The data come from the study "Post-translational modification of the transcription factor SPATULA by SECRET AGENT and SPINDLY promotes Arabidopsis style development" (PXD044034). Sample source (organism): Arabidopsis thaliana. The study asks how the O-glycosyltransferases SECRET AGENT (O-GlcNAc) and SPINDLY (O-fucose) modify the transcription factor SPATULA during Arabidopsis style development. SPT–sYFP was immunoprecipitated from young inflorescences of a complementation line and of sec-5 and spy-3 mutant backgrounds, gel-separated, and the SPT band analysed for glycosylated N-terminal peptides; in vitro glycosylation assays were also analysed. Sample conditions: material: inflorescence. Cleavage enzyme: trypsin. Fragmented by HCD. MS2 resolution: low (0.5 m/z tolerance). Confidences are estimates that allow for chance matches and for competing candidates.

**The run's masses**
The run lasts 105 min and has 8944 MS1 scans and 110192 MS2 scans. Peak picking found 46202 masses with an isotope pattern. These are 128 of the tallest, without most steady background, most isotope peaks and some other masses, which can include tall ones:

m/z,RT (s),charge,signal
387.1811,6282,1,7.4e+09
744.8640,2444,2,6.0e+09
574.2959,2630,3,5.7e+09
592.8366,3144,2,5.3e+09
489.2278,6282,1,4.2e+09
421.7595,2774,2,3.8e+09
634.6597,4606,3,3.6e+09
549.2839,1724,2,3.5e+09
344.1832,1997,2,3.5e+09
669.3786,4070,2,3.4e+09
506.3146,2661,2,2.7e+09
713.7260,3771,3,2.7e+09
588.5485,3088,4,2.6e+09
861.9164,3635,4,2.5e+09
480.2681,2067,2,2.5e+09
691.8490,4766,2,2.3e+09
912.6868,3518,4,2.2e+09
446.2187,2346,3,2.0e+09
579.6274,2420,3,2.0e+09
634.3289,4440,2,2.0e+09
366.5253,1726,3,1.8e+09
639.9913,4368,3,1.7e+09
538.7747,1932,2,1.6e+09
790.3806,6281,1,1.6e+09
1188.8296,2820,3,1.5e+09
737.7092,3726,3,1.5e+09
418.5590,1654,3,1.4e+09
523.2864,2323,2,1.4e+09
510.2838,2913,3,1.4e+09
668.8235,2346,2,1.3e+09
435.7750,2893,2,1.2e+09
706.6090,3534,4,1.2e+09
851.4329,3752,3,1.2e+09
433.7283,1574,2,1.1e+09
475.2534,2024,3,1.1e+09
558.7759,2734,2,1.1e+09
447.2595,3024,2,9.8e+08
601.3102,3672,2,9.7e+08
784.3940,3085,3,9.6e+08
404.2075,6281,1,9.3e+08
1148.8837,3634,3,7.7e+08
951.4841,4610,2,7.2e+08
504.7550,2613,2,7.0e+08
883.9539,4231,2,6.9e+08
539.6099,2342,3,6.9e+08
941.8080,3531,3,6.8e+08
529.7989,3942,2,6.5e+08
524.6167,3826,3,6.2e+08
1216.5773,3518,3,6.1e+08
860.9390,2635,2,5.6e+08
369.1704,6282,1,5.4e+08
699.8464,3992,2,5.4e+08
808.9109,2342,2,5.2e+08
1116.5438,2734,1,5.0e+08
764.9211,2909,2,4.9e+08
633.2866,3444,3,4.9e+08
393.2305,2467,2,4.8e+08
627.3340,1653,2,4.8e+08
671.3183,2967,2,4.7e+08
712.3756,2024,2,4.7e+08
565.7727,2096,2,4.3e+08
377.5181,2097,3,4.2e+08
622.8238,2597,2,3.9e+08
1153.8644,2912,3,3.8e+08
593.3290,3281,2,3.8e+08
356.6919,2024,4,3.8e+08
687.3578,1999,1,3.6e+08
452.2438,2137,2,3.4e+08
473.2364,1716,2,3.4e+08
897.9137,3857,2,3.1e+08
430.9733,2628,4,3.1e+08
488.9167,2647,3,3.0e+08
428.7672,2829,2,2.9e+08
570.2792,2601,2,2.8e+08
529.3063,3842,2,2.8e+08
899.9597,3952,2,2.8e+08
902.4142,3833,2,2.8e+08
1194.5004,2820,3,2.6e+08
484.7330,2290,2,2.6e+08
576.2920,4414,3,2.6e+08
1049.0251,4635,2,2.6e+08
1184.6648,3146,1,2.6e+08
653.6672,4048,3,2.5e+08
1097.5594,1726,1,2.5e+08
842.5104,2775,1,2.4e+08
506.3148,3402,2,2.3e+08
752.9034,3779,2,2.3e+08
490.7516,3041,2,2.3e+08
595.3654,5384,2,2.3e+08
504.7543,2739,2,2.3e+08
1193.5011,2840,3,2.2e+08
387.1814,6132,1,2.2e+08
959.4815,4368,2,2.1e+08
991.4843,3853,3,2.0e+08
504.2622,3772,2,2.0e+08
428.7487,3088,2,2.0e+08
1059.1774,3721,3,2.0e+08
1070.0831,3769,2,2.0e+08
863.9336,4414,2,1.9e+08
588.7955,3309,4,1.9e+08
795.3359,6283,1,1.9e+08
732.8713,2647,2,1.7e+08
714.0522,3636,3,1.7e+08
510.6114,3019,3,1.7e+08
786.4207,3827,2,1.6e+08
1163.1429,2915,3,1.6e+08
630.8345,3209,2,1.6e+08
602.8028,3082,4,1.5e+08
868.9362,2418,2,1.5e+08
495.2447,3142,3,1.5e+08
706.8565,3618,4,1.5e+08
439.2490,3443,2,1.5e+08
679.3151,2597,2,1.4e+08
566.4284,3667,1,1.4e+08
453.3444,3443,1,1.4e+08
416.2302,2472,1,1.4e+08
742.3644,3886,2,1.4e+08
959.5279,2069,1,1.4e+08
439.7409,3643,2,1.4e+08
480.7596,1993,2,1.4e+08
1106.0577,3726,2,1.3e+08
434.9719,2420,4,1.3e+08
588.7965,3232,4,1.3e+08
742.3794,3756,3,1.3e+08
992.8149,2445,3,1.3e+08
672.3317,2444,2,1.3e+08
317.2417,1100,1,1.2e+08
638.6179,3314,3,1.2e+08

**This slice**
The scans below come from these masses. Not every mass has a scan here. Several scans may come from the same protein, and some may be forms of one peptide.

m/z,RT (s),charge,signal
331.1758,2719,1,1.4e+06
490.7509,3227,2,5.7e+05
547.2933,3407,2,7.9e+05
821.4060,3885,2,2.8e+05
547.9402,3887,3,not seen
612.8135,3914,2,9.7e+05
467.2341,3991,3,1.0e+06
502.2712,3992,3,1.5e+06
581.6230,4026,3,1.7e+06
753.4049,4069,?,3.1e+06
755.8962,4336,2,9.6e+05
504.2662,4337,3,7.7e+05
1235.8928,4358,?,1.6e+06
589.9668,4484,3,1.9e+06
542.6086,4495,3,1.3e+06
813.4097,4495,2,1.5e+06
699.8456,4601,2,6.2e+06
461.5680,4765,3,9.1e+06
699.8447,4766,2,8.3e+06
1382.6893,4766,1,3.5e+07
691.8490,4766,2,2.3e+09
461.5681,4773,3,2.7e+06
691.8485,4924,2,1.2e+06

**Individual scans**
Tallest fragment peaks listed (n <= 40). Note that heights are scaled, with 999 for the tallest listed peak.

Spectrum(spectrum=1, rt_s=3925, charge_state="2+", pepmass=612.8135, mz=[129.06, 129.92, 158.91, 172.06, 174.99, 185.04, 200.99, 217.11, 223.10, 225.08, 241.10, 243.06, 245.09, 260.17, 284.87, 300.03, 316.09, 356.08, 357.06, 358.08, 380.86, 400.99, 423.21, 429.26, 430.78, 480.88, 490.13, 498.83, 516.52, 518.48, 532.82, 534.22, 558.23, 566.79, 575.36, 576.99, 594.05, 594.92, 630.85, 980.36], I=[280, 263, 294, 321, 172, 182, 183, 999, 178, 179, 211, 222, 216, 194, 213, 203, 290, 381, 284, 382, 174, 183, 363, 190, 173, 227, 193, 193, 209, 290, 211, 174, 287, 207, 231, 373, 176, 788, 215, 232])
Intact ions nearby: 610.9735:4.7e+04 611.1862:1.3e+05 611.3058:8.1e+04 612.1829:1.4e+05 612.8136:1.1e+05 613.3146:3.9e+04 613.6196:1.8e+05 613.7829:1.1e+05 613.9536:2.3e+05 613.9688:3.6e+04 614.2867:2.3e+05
Rank 1: MLDEAIEYLK
How sure: 0.55
Alternatives: something unlisted - 0.45
Source protein: Transcription factor SPATULA (SPT, Q9FUA4) (or a close relative), if the peptide is right
Peak assignments: y2+ at 260.17; y3+ at 423.21; y8+ at 980.36; b2+ at 245.09; y1-H2O+ at 129.06; y2-NH3+ at 243.06; y4-H2O+ at 534.22; a2+ at 217.11

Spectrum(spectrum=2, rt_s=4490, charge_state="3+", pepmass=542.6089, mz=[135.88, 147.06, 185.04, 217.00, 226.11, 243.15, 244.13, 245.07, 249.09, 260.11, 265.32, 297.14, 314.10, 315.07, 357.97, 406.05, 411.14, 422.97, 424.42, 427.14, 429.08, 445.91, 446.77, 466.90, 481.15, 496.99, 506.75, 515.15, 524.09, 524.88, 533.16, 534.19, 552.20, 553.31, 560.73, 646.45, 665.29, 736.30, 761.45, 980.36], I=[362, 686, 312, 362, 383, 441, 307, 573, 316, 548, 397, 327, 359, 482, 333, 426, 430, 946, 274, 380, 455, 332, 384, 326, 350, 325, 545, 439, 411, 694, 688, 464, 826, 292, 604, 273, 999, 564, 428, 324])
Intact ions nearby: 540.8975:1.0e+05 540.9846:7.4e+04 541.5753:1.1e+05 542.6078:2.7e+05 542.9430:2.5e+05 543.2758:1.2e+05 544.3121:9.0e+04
Rank 1: DKASMLDEAIEYLK
How sure: 0.99
Source protein: Transcription factor SPATULA (SPT, Q9FUA4) (or a close relative)
Peak assignments: y1+ at 147.06; y2+ at 260.11; y4+ at 552.20; y5+ at 665.29; y6+ at 736.30; y8+ at 980.36; b3+ at 315.07; b5+ at 533.16; b8++ at 445.91; b9++ at 481.15; y7-H2O++ at 424.42; b5-H2O+ at 515.15; Y immonium at 135.88; y4+ isotope at 553.31

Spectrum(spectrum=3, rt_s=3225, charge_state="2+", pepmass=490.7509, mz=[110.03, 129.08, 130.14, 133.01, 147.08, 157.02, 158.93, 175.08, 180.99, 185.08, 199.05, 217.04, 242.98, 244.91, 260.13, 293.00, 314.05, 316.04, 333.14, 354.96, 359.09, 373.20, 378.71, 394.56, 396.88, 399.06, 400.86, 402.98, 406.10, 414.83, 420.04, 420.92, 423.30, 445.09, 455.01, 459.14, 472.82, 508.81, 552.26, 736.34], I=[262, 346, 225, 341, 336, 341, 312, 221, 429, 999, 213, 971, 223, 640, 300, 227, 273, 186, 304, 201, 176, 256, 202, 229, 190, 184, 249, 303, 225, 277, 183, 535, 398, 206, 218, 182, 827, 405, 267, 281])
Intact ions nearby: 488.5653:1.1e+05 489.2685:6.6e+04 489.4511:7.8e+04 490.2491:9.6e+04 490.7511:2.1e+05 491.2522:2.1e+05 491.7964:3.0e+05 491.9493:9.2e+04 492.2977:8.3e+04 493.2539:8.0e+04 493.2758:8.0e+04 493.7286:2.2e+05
Compared with scan 2, the neutral mass is about 645.32 Da lighter. The peaks in common include scan 2's y1+, y2+, y4+ and y6+.
Rank 1: DEAIEYLK
How sure: 0.99
Source protein: Transcription factor SPATULA (SPT, Q9FUA4) (or a close relative)
Peak assignments: y1+ at 147.08; y2+ at 260.13; y3+ at 423.30; y4+ at 552.26; y5++ at 333.14; y6+ at 736.34; b2+ at 244.91; b3+ at 316.04; y1-H2O+ at 129.08; y3-NH3+ at 406.10; a2+ at 217.04

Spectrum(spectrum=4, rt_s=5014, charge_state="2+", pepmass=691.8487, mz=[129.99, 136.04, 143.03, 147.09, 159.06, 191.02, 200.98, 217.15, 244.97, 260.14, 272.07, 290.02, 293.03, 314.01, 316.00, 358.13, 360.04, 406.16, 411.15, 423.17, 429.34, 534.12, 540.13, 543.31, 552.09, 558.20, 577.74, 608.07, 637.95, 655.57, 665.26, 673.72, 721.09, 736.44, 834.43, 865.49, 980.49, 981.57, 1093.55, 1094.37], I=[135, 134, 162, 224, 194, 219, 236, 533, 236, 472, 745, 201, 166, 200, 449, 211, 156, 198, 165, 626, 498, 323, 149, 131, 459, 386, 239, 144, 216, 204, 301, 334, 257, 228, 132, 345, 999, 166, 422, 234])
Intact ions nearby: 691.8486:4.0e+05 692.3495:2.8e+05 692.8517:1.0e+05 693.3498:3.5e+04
Relative to scan 2, the neutral mass is about 243.12 Da lighter. The peaks in common include scan 2's y1+, y2+, y4+, y5+, y6+ and y8+. Shifted by that mass: scan 2's b5+ to 290.02 (b3+ here).
Rank 1: ASMLDEAIEYLK
How sure: 0.99
Source protein: Transcription factor SPATULA (SPT, Q9FUA4) (or a close relative)
Peak assignments: y1+ at 147.09; y2+ at 260.14; y3+ at 423.17; y4+ at 552.09; y5+ at 665.26; y6+ at 736.44; y7+ at 865.49; y8+ at 980.49; y9+ at 1093.55; b2+ at 159.06; b3+ at 290.02; y1-NH3+ at 129.99; y3-NH3+ at 406.16; b3-H2O+ at 272.07; Y immonium at 136.04; y8+ isotope at 981.57; y9+ isotope at 1094.37

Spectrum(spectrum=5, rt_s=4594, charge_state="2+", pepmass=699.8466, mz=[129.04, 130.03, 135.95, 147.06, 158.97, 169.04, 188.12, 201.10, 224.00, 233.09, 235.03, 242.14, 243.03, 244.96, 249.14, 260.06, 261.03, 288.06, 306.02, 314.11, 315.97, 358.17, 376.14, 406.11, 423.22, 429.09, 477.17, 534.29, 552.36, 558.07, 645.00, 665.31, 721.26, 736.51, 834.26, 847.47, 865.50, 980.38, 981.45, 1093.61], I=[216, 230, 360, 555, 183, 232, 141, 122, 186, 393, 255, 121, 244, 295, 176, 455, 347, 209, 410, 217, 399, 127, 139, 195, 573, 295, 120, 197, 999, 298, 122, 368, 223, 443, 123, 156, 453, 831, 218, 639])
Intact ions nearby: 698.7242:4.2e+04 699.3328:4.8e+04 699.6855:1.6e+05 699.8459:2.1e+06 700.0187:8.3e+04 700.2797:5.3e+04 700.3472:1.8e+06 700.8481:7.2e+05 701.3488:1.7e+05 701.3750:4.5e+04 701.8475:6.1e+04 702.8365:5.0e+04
Relative to scan 4, this peptide measures about 16.00 Da heavier. Recurring here: that scan's y2+, y3+, y4+, y5+, y6+, y7+, y8+ and y9+. Moved by the same mass: scan 4's b3+ to 306.02.
Rank 1: ASM[Oxidation]LDEAIEYLK
How sure: 0.99
Source protein: Transcription factor SPATULA (SPT, Q9FUA4) (or a close relative)
Peak assignments: y1+ at 147.06; y2+ at 260.06; y3+ at 423.22; y4+ at 552.36; y5+ at 665.31; y6+ at 736.51; y7+ at 865.50; y8+ at 980.38; y9+ at 1093.61; b2+ at 158.97; b3+ at 306.02; y1-H2O+ at 129.04; y1-NH3+ at 130.03; y2-H2O+ at 242.14; y2-NH3+ at 243.03; y3-NH3+ at 406.11; b3-H2O+ at 288.06; b5+ or y4-H2O+ at 534.29; b8+ or y7-H2O+ at 847.47; Y immonium at 135.95; y8+ isotope at 981.45

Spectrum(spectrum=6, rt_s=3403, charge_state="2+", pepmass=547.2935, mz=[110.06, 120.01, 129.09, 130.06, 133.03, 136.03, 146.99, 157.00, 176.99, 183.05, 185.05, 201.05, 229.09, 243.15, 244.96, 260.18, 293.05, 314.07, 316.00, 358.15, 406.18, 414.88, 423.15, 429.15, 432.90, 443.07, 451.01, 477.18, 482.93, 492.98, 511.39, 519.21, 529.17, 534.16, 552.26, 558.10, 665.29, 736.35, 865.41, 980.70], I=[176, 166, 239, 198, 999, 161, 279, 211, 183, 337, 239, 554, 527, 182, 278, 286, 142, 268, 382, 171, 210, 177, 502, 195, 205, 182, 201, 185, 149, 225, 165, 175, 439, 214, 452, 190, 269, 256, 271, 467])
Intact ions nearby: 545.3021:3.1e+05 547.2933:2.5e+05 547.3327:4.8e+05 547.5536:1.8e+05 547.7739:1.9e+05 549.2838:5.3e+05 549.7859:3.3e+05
Relative to scan 3, this peptide measures about 113.09 Da heavier. Shared peaks include that scan's y1+, y2+, y3+, y4+ and y6+. Shifted by that mass: scan 3's b2+ to 358.15 (b3+ here), b3+ to 429.15 (b4+ here).
Rank 1: LDEAIEYLK
How sure: 0.99
Source protein: Transcription factor SPATULA (SPT, Q9FUA4) (or a close relative)
Peak assignments: y1+ at 146.99; y2+ at 260.18; y3+ at 423.15; y4+ at 552.26; y5+ at 665.29; y6+ at 736.35; y7+ at 865.41; b2+ at 229.09; b3+ at 358.15; b4+ at 429.15; y1-H2O+ at 129.09; y2-NH3+ at 243.15; y3-NH3+ at 406.18; a2+ at 201.05; Y immonium at 136.03

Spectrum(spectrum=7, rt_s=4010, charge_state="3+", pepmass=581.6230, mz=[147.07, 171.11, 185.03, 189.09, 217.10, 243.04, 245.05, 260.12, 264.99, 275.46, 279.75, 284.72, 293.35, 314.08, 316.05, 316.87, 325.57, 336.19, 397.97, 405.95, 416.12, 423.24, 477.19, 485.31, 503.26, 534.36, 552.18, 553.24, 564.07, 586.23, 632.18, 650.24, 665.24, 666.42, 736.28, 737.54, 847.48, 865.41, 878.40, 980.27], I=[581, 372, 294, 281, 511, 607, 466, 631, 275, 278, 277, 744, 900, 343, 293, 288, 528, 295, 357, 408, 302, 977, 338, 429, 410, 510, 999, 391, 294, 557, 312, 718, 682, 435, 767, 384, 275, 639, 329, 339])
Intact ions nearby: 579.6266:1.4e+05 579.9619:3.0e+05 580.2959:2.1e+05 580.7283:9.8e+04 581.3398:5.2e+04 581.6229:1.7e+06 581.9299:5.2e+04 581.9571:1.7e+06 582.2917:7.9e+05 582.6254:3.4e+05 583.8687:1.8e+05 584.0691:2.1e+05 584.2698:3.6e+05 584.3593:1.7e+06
Against scan 5, the neutral mass is about 344.17 Da heavier. Recurring here: scan 5's y1+, y2+, y3+, y4+, y5+, y6+ and y7+. Shifted by that mass: scan 5's b2+ to 503.26 (b5+ here), b3+ to 650.24 (b6+ here).
Rank 1: TDKASM[Oxidation]LDEAIEYLK
How sure: 0.99
Source protein: Transcription factor SPATULA (SPT, Q9FUA4) (or a close relative)
Peak assignments: y1+ at 147.07; y2+ at 260.12; y3+ at 423.24; y4+ at 552.18; y5+ at 665.24; y6+ at 736.28; y7+ at 865.41; b2+ at 217.10; b4+ at 416.12; b5+ at 503.26; b6+ at 650.24; b6++ at 325.57; b8+ at 878.40; y7-H2O+ at 847.48; b6-H2O+ at 632.18; a2+ at 189.09; y4+ isotope at 553.24

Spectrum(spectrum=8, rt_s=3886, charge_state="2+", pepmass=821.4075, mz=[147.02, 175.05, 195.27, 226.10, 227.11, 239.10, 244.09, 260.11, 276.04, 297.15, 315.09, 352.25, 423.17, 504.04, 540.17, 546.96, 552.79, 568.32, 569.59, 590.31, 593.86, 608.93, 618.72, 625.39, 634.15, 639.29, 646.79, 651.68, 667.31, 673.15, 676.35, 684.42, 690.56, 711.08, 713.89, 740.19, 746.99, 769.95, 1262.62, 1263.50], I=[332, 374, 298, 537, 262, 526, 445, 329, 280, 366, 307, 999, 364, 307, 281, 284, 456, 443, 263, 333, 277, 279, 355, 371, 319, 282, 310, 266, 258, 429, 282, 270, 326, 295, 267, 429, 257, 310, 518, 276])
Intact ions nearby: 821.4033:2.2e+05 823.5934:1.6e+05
Compared with scan 2, this peptide measures about 16.00 Da heavier. Shared peaks include that scan's b3+, y1+ and y2+.
Rank 1: DKASM[Oxidation]LDEAIEYLK
How sure: 0.99
Source protein: Transcription factor SPATULA (SPT, Q9FUA4) (or a close relative)
Peak assignments: y1+ at 147.02; y2+ at 260.11; y3+ at 423.17; b2+ at 244.09; b3+ at 315.09; b2-H2O+ at 226.10; b3-H2O+ at 297.15

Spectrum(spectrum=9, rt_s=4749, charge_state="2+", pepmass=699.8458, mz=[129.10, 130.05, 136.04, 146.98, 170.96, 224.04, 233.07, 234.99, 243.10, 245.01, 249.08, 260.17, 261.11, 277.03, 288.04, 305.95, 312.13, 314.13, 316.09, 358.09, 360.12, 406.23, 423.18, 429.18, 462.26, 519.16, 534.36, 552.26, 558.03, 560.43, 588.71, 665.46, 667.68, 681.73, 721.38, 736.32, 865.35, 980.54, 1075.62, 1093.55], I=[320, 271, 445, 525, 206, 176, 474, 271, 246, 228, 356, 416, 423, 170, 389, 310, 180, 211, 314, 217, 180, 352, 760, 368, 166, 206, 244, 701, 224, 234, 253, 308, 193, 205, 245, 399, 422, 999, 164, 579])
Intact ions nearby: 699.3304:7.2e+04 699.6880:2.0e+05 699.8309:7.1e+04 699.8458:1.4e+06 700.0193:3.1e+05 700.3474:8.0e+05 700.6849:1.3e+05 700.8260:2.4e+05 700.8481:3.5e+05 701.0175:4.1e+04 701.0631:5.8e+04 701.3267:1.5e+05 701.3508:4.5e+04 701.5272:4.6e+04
The same precursor as scan 5, but 3 min later. Shared peaks include scan 5's y2+, y3+, y4+, y5+, y6+, y7+, y8+ and y9+.
Rank 1: ASM[Oxidation]LDEAIEYLK
How sure: 0.99
Source protein: Transcription factor SPATULA (SPT, Q9FUA4) (or a close relative)
Peak assignments: y1+ at 146.98; y2+ at 260.17; y3+ at 423.18; y4+ at 552.26; y5+ at 665.46; y6+ at 736.32; y7+ at 865.35; y8+ at 980.54; y9+ at 1093.55; b3+ at 305.95; y1-H2O+ at 129.10; y2-NH3+ at 243.10; y9-H2O+ at 1075.62; b3-H2O+ at 288.04; b5+ or y4-H2O+ at 534.36; Y immonium at 136.04

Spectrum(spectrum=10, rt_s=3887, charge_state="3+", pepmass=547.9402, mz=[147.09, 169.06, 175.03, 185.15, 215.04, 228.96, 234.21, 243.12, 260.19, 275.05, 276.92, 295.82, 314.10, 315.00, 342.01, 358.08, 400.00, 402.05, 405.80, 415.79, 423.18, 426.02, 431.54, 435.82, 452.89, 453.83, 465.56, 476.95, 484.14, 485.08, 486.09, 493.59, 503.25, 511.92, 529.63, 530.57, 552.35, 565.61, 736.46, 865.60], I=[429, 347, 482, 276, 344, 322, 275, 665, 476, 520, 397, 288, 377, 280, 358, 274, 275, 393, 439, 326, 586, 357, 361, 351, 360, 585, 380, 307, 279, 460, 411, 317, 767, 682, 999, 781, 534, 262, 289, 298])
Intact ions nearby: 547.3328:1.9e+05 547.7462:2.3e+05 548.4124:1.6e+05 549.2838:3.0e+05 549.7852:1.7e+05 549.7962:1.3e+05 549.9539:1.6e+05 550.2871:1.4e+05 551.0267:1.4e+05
The same neutral mass as scan 8, at another charge and at about the same time. Shared peaks include that scan's y1+, y2+ and y3+.
Rank 1: DKASM[Oxidation]LDEAIEYLK
How sure: 0.99
Source protein: Transcription factor SPATULA (SPT, Q9FUA4) (or a close relative)
Peak assignments: y1+ at 147.09; y2+ at 260.19; y3+ at 423.18; y4+ at 552.35; y6+ at 736.46; y7+ at 865.60; b4+ at 402.05; b8++ at 453.83

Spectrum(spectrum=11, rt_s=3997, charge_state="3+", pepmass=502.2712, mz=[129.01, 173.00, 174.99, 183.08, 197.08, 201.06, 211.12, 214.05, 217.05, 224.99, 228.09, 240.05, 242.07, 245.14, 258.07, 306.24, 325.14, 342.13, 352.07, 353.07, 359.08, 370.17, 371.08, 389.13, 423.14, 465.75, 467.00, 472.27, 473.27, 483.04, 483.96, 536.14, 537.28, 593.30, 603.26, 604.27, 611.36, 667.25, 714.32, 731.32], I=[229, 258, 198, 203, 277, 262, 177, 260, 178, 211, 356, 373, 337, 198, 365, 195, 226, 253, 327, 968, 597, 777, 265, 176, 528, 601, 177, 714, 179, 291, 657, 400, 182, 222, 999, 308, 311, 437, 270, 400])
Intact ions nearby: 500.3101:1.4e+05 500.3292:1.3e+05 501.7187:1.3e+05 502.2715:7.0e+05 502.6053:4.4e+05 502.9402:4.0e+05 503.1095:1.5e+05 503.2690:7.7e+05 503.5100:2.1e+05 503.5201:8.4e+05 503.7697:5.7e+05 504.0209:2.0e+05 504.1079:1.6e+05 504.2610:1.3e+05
Rank 1: QLQLQVQMLTM[Oxidation]R
How sure: 0.99
Source protein: Transcription factor SPATULA (SPT, Q9FUA4)
Peak assignments: y1+ at 174.99; y3+ at 423.14; y4+ at 536.14; y5+ at 667.25; b2+ at 242.07; b3+ at 370.17; b5+ at 611.36; b5++ at 306.24; y6-H2O++ at 389.13; b2-NH3+ at 224.99; b3-NH3+ at 353.07; b5-H2O+ at 593.30; a2+ at 214.05; a3+ at 342.13; b3+ isotope at 371.08; y4+ isotope at 537.28

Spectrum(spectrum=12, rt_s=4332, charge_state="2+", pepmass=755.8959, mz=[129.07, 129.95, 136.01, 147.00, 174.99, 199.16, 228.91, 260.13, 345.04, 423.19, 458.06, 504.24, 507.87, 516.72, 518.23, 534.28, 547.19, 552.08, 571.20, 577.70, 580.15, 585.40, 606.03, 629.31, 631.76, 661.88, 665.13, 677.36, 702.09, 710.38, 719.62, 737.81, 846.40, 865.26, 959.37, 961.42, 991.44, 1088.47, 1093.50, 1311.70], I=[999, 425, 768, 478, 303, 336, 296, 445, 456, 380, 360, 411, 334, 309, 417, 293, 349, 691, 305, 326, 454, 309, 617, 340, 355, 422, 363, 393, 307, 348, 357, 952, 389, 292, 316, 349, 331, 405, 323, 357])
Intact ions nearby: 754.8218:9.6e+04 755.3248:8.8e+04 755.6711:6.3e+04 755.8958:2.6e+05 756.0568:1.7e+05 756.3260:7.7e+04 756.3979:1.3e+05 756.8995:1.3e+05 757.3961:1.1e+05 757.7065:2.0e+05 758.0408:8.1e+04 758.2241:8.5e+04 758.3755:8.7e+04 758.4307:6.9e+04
Compared with scan 2, this peptide measures about 115.03 Da lighter. The peaks in common include scan 2's y1+, y2+, y4+ and y5+. Moved by the same mass: scan 2's y8+ to 865.26 (y7+ here).
Rank 1: KASMLDEAIEYLK
How sure: 0.99
Source protein: Transcription factor SPATULA (SPT, Q9FUA4) (or a close relative)
Peak assignments: y1+ at 147.00; y2+ at 260.13; y3+ at 423.19; y4+ at 552.08; y5+ at 665.13; y7+ at 865.26; y9+ at 1093.50; y9++ at 547.19; y11+ at 1311.70; b8+ at 846.40; b9+ at 959.37; b10+ at 1088.47; y1-H2O+ at 129.07; y4-H2O+ at 534.28; Y immonium at 136.01

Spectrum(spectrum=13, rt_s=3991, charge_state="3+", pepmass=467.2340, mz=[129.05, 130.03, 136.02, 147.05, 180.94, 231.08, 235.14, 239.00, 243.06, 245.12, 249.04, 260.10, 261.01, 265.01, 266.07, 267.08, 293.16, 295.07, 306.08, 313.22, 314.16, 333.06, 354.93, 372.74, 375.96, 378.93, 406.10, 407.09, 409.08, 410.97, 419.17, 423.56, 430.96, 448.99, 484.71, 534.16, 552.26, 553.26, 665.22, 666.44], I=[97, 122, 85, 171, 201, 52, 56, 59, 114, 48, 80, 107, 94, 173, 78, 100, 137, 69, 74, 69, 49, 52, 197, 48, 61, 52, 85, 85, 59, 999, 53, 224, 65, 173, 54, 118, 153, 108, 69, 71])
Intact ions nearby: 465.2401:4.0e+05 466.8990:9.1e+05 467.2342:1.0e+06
Rank 1: ASM[Oxidation]LDEAIEYLK isolated at M+1
How sure: 0.99
Source protein: Transcription factor SPATULA (SPT, Q9FUA4) (or a close relative)
Peak assignments: y1+ at 147.05; y2+ at 260.10; y4+ at 552.26; y5+ at 665.22; b3+ at 306.08; b4+ at 419.17; b5+ at 534.16; y1-H2O+ at 129.05; y1-NH3+ at 130.03; Y immonium at 136.02

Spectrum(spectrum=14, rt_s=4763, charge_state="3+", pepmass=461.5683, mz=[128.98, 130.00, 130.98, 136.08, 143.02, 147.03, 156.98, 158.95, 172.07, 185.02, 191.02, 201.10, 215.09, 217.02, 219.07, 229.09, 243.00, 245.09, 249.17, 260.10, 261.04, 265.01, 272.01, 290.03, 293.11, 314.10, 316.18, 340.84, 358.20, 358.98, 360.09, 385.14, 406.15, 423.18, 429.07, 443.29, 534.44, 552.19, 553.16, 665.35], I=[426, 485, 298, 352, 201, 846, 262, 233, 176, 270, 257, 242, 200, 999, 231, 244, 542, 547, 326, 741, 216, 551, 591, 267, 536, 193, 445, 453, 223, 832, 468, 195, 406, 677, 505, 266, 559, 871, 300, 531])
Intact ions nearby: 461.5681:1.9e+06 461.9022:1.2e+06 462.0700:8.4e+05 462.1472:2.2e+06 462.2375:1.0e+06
Same neutral mass as scan 4, in a different charge state, but 4 min earlier. The peaks in common include scan 4's b2+, b3+, y1+, y2+, y3+, y4+ and y5+.
Rank 1: ASMLDEAIEYLK
How sure: 0.99
Source protein: Transcription factor SPATULA (SPT, Q9FUA4) (or a close relative)
Peak assignments: y1+ at 147.03; y2+ at 260.10; y3+ at 423.18; y4+ at 552.19; y5+ at 665.35; b2+ at 158.95; b3+ at 290.03; b3-H2O+ at 272.01; b4-H2O+ at 385.14; Y immonium at 136.08; y4+ isotope at 553.16

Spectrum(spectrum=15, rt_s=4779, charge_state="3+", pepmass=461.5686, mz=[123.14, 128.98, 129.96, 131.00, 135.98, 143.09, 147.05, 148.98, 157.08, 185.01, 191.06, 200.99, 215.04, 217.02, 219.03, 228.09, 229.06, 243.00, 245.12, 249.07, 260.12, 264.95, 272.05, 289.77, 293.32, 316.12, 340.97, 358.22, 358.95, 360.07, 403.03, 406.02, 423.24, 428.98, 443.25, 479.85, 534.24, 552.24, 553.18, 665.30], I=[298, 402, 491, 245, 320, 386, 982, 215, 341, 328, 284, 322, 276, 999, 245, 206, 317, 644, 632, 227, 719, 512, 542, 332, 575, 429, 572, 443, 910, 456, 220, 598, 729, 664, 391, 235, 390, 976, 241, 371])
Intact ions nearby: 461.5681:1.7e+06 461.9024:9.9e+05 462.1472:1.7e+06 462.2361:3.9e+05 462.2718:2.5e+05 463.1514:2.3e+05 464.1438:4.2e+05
The same precursor as scan 14 and at about the same time. Recurring here: scan 14's y1+, y2+, y3+, y4+ and y5+.
Rank 1: ASMLDEAIEYLK
How sure: 0.99
Source protein: Transcription factor SPATULA (SPT, Q9FUA4) (or a close relative)
Peak assignments: y1+ at 147.05; y2+ at 260.12; y3+ at 423.24; y4+ at 552.24; y5+ at 665.30; b4+ at 403.03; b3-H2O+ at 272.05; Y immonium at 135.98; y4+ isotope at 553.18

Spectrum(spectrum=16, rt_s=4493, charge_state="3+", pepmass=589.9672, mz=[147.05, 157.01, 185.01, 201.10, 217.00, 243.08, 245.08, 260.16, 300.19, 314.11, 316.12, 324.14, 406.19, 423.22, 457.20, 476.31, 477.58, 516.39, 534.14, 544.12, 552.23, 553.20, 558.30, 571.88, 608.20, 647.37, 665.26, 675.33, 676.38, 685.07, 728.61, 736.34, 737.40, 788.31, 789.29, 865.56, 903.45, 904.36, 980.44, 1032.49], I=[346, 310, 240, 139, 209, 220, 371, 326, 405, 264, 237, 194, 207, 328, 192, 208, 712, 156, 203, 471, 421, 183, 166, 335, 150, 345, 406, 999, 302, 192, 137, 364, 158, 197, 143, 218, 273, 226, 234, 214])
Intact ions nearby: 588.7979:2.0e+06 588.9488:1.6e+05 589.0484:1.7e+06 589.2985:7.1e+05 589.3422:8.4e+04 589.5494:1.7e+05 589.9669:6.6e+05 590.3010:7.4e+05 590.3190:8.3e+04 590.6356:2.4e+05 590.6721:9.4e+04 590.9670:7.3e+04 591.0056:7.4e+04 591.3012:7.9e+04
Rank 1: ASM[Oxidation]LDEAIEYLKQLQ
How sure: 0.80
Alternatives: something unlisted - 0.20
Source protein: Transcription factor SPATULA (SPT, Q9FUA4) (or a close relative), if the peptide is right
Peak assignments: y1+ at 147.05; y2+ at 260.16; y4+ at 516.39; y11++ at 675.33; b5+ at 534.14; y2-NH3+ at 243.08; y7-H2O+ at 903.45

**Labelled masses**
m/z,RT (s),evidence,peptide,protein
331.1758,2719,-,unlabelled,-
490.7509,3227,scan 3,DEAIEYLK,SPT (or a close relative)
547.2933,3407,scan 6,LDEAIEYLK,SPT (or a close relative)
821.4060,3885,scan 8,DKASM[Oxidation]LDEAIEYLK,SPT (or a close relative)
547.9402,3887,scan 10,DKASM[Oxidation]LDEAIEYLK,SPT (or a close relative)
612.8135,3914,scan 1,MLDEAIEYLK (uncertain),"SPT (or a close relative), if the peptide is right"
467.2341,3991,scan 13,ASM[Oxidation]LDEAIEYLK isolated at M+1,SPT (or a close relative)
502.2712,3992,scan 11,QLQLQVQMLTM[Oxidation]R,SPT
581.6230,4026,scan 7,TDKASM[Oxidation]LDEAIEYLK,SPT (or a close relative)
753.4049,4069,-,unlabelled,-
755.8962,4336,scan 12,KASMLDEAIEYLK,SPT (or a close relative)
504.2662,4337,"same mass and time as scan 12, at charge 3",KASMLDEAIEYLK,SPT (or a close relative)
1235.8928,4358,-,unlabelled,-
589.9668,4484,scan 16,ASM[Oxidation]LDEAIEYLKQLQ (uncertain),"SPT (or a close relative), if the peptide is right"
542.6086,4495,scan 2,DKASMLDEAIEYLK,SPT (or a close relative)
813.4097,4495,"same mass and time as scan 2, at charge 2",DKASMLDEAIEYLK,SPT (or a close relative)
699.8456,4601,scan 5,ASM[Oxidation]LDEAIEYLK,SPT (or a close relative)
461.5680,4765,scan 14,ASMLDEAIEYLK,SPT (or a close relative)
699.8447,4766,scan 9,ASM[Oxidation]LDEAIEYLK,SPT (or a close relative)
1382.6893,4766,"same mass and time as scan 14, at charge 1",ASMLDEAIEYLK,SPT (or a close relative)
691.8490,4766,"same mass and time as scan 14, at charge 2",ASMLDEAIEYLK,SPT (or a close relative)
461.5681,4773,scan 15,ASMLDEAIEYLK,SPT (or a close relative)
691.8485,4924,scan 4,ASMLDEAIEYLK,SPT (or a close relative)

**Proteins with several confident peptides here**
- Scans 2, 3, 4, 5, 6, 7, 8, 9, 10, 11, 12, 13, 14 and 15: 7 peptides of Transcription factor SPATULA (SPT, Q9FUA4). These scans cover residues 230-256 of its 373 residues. 6 of the peptides could also come from a close relative. Scans 1 and 16 may belong here too.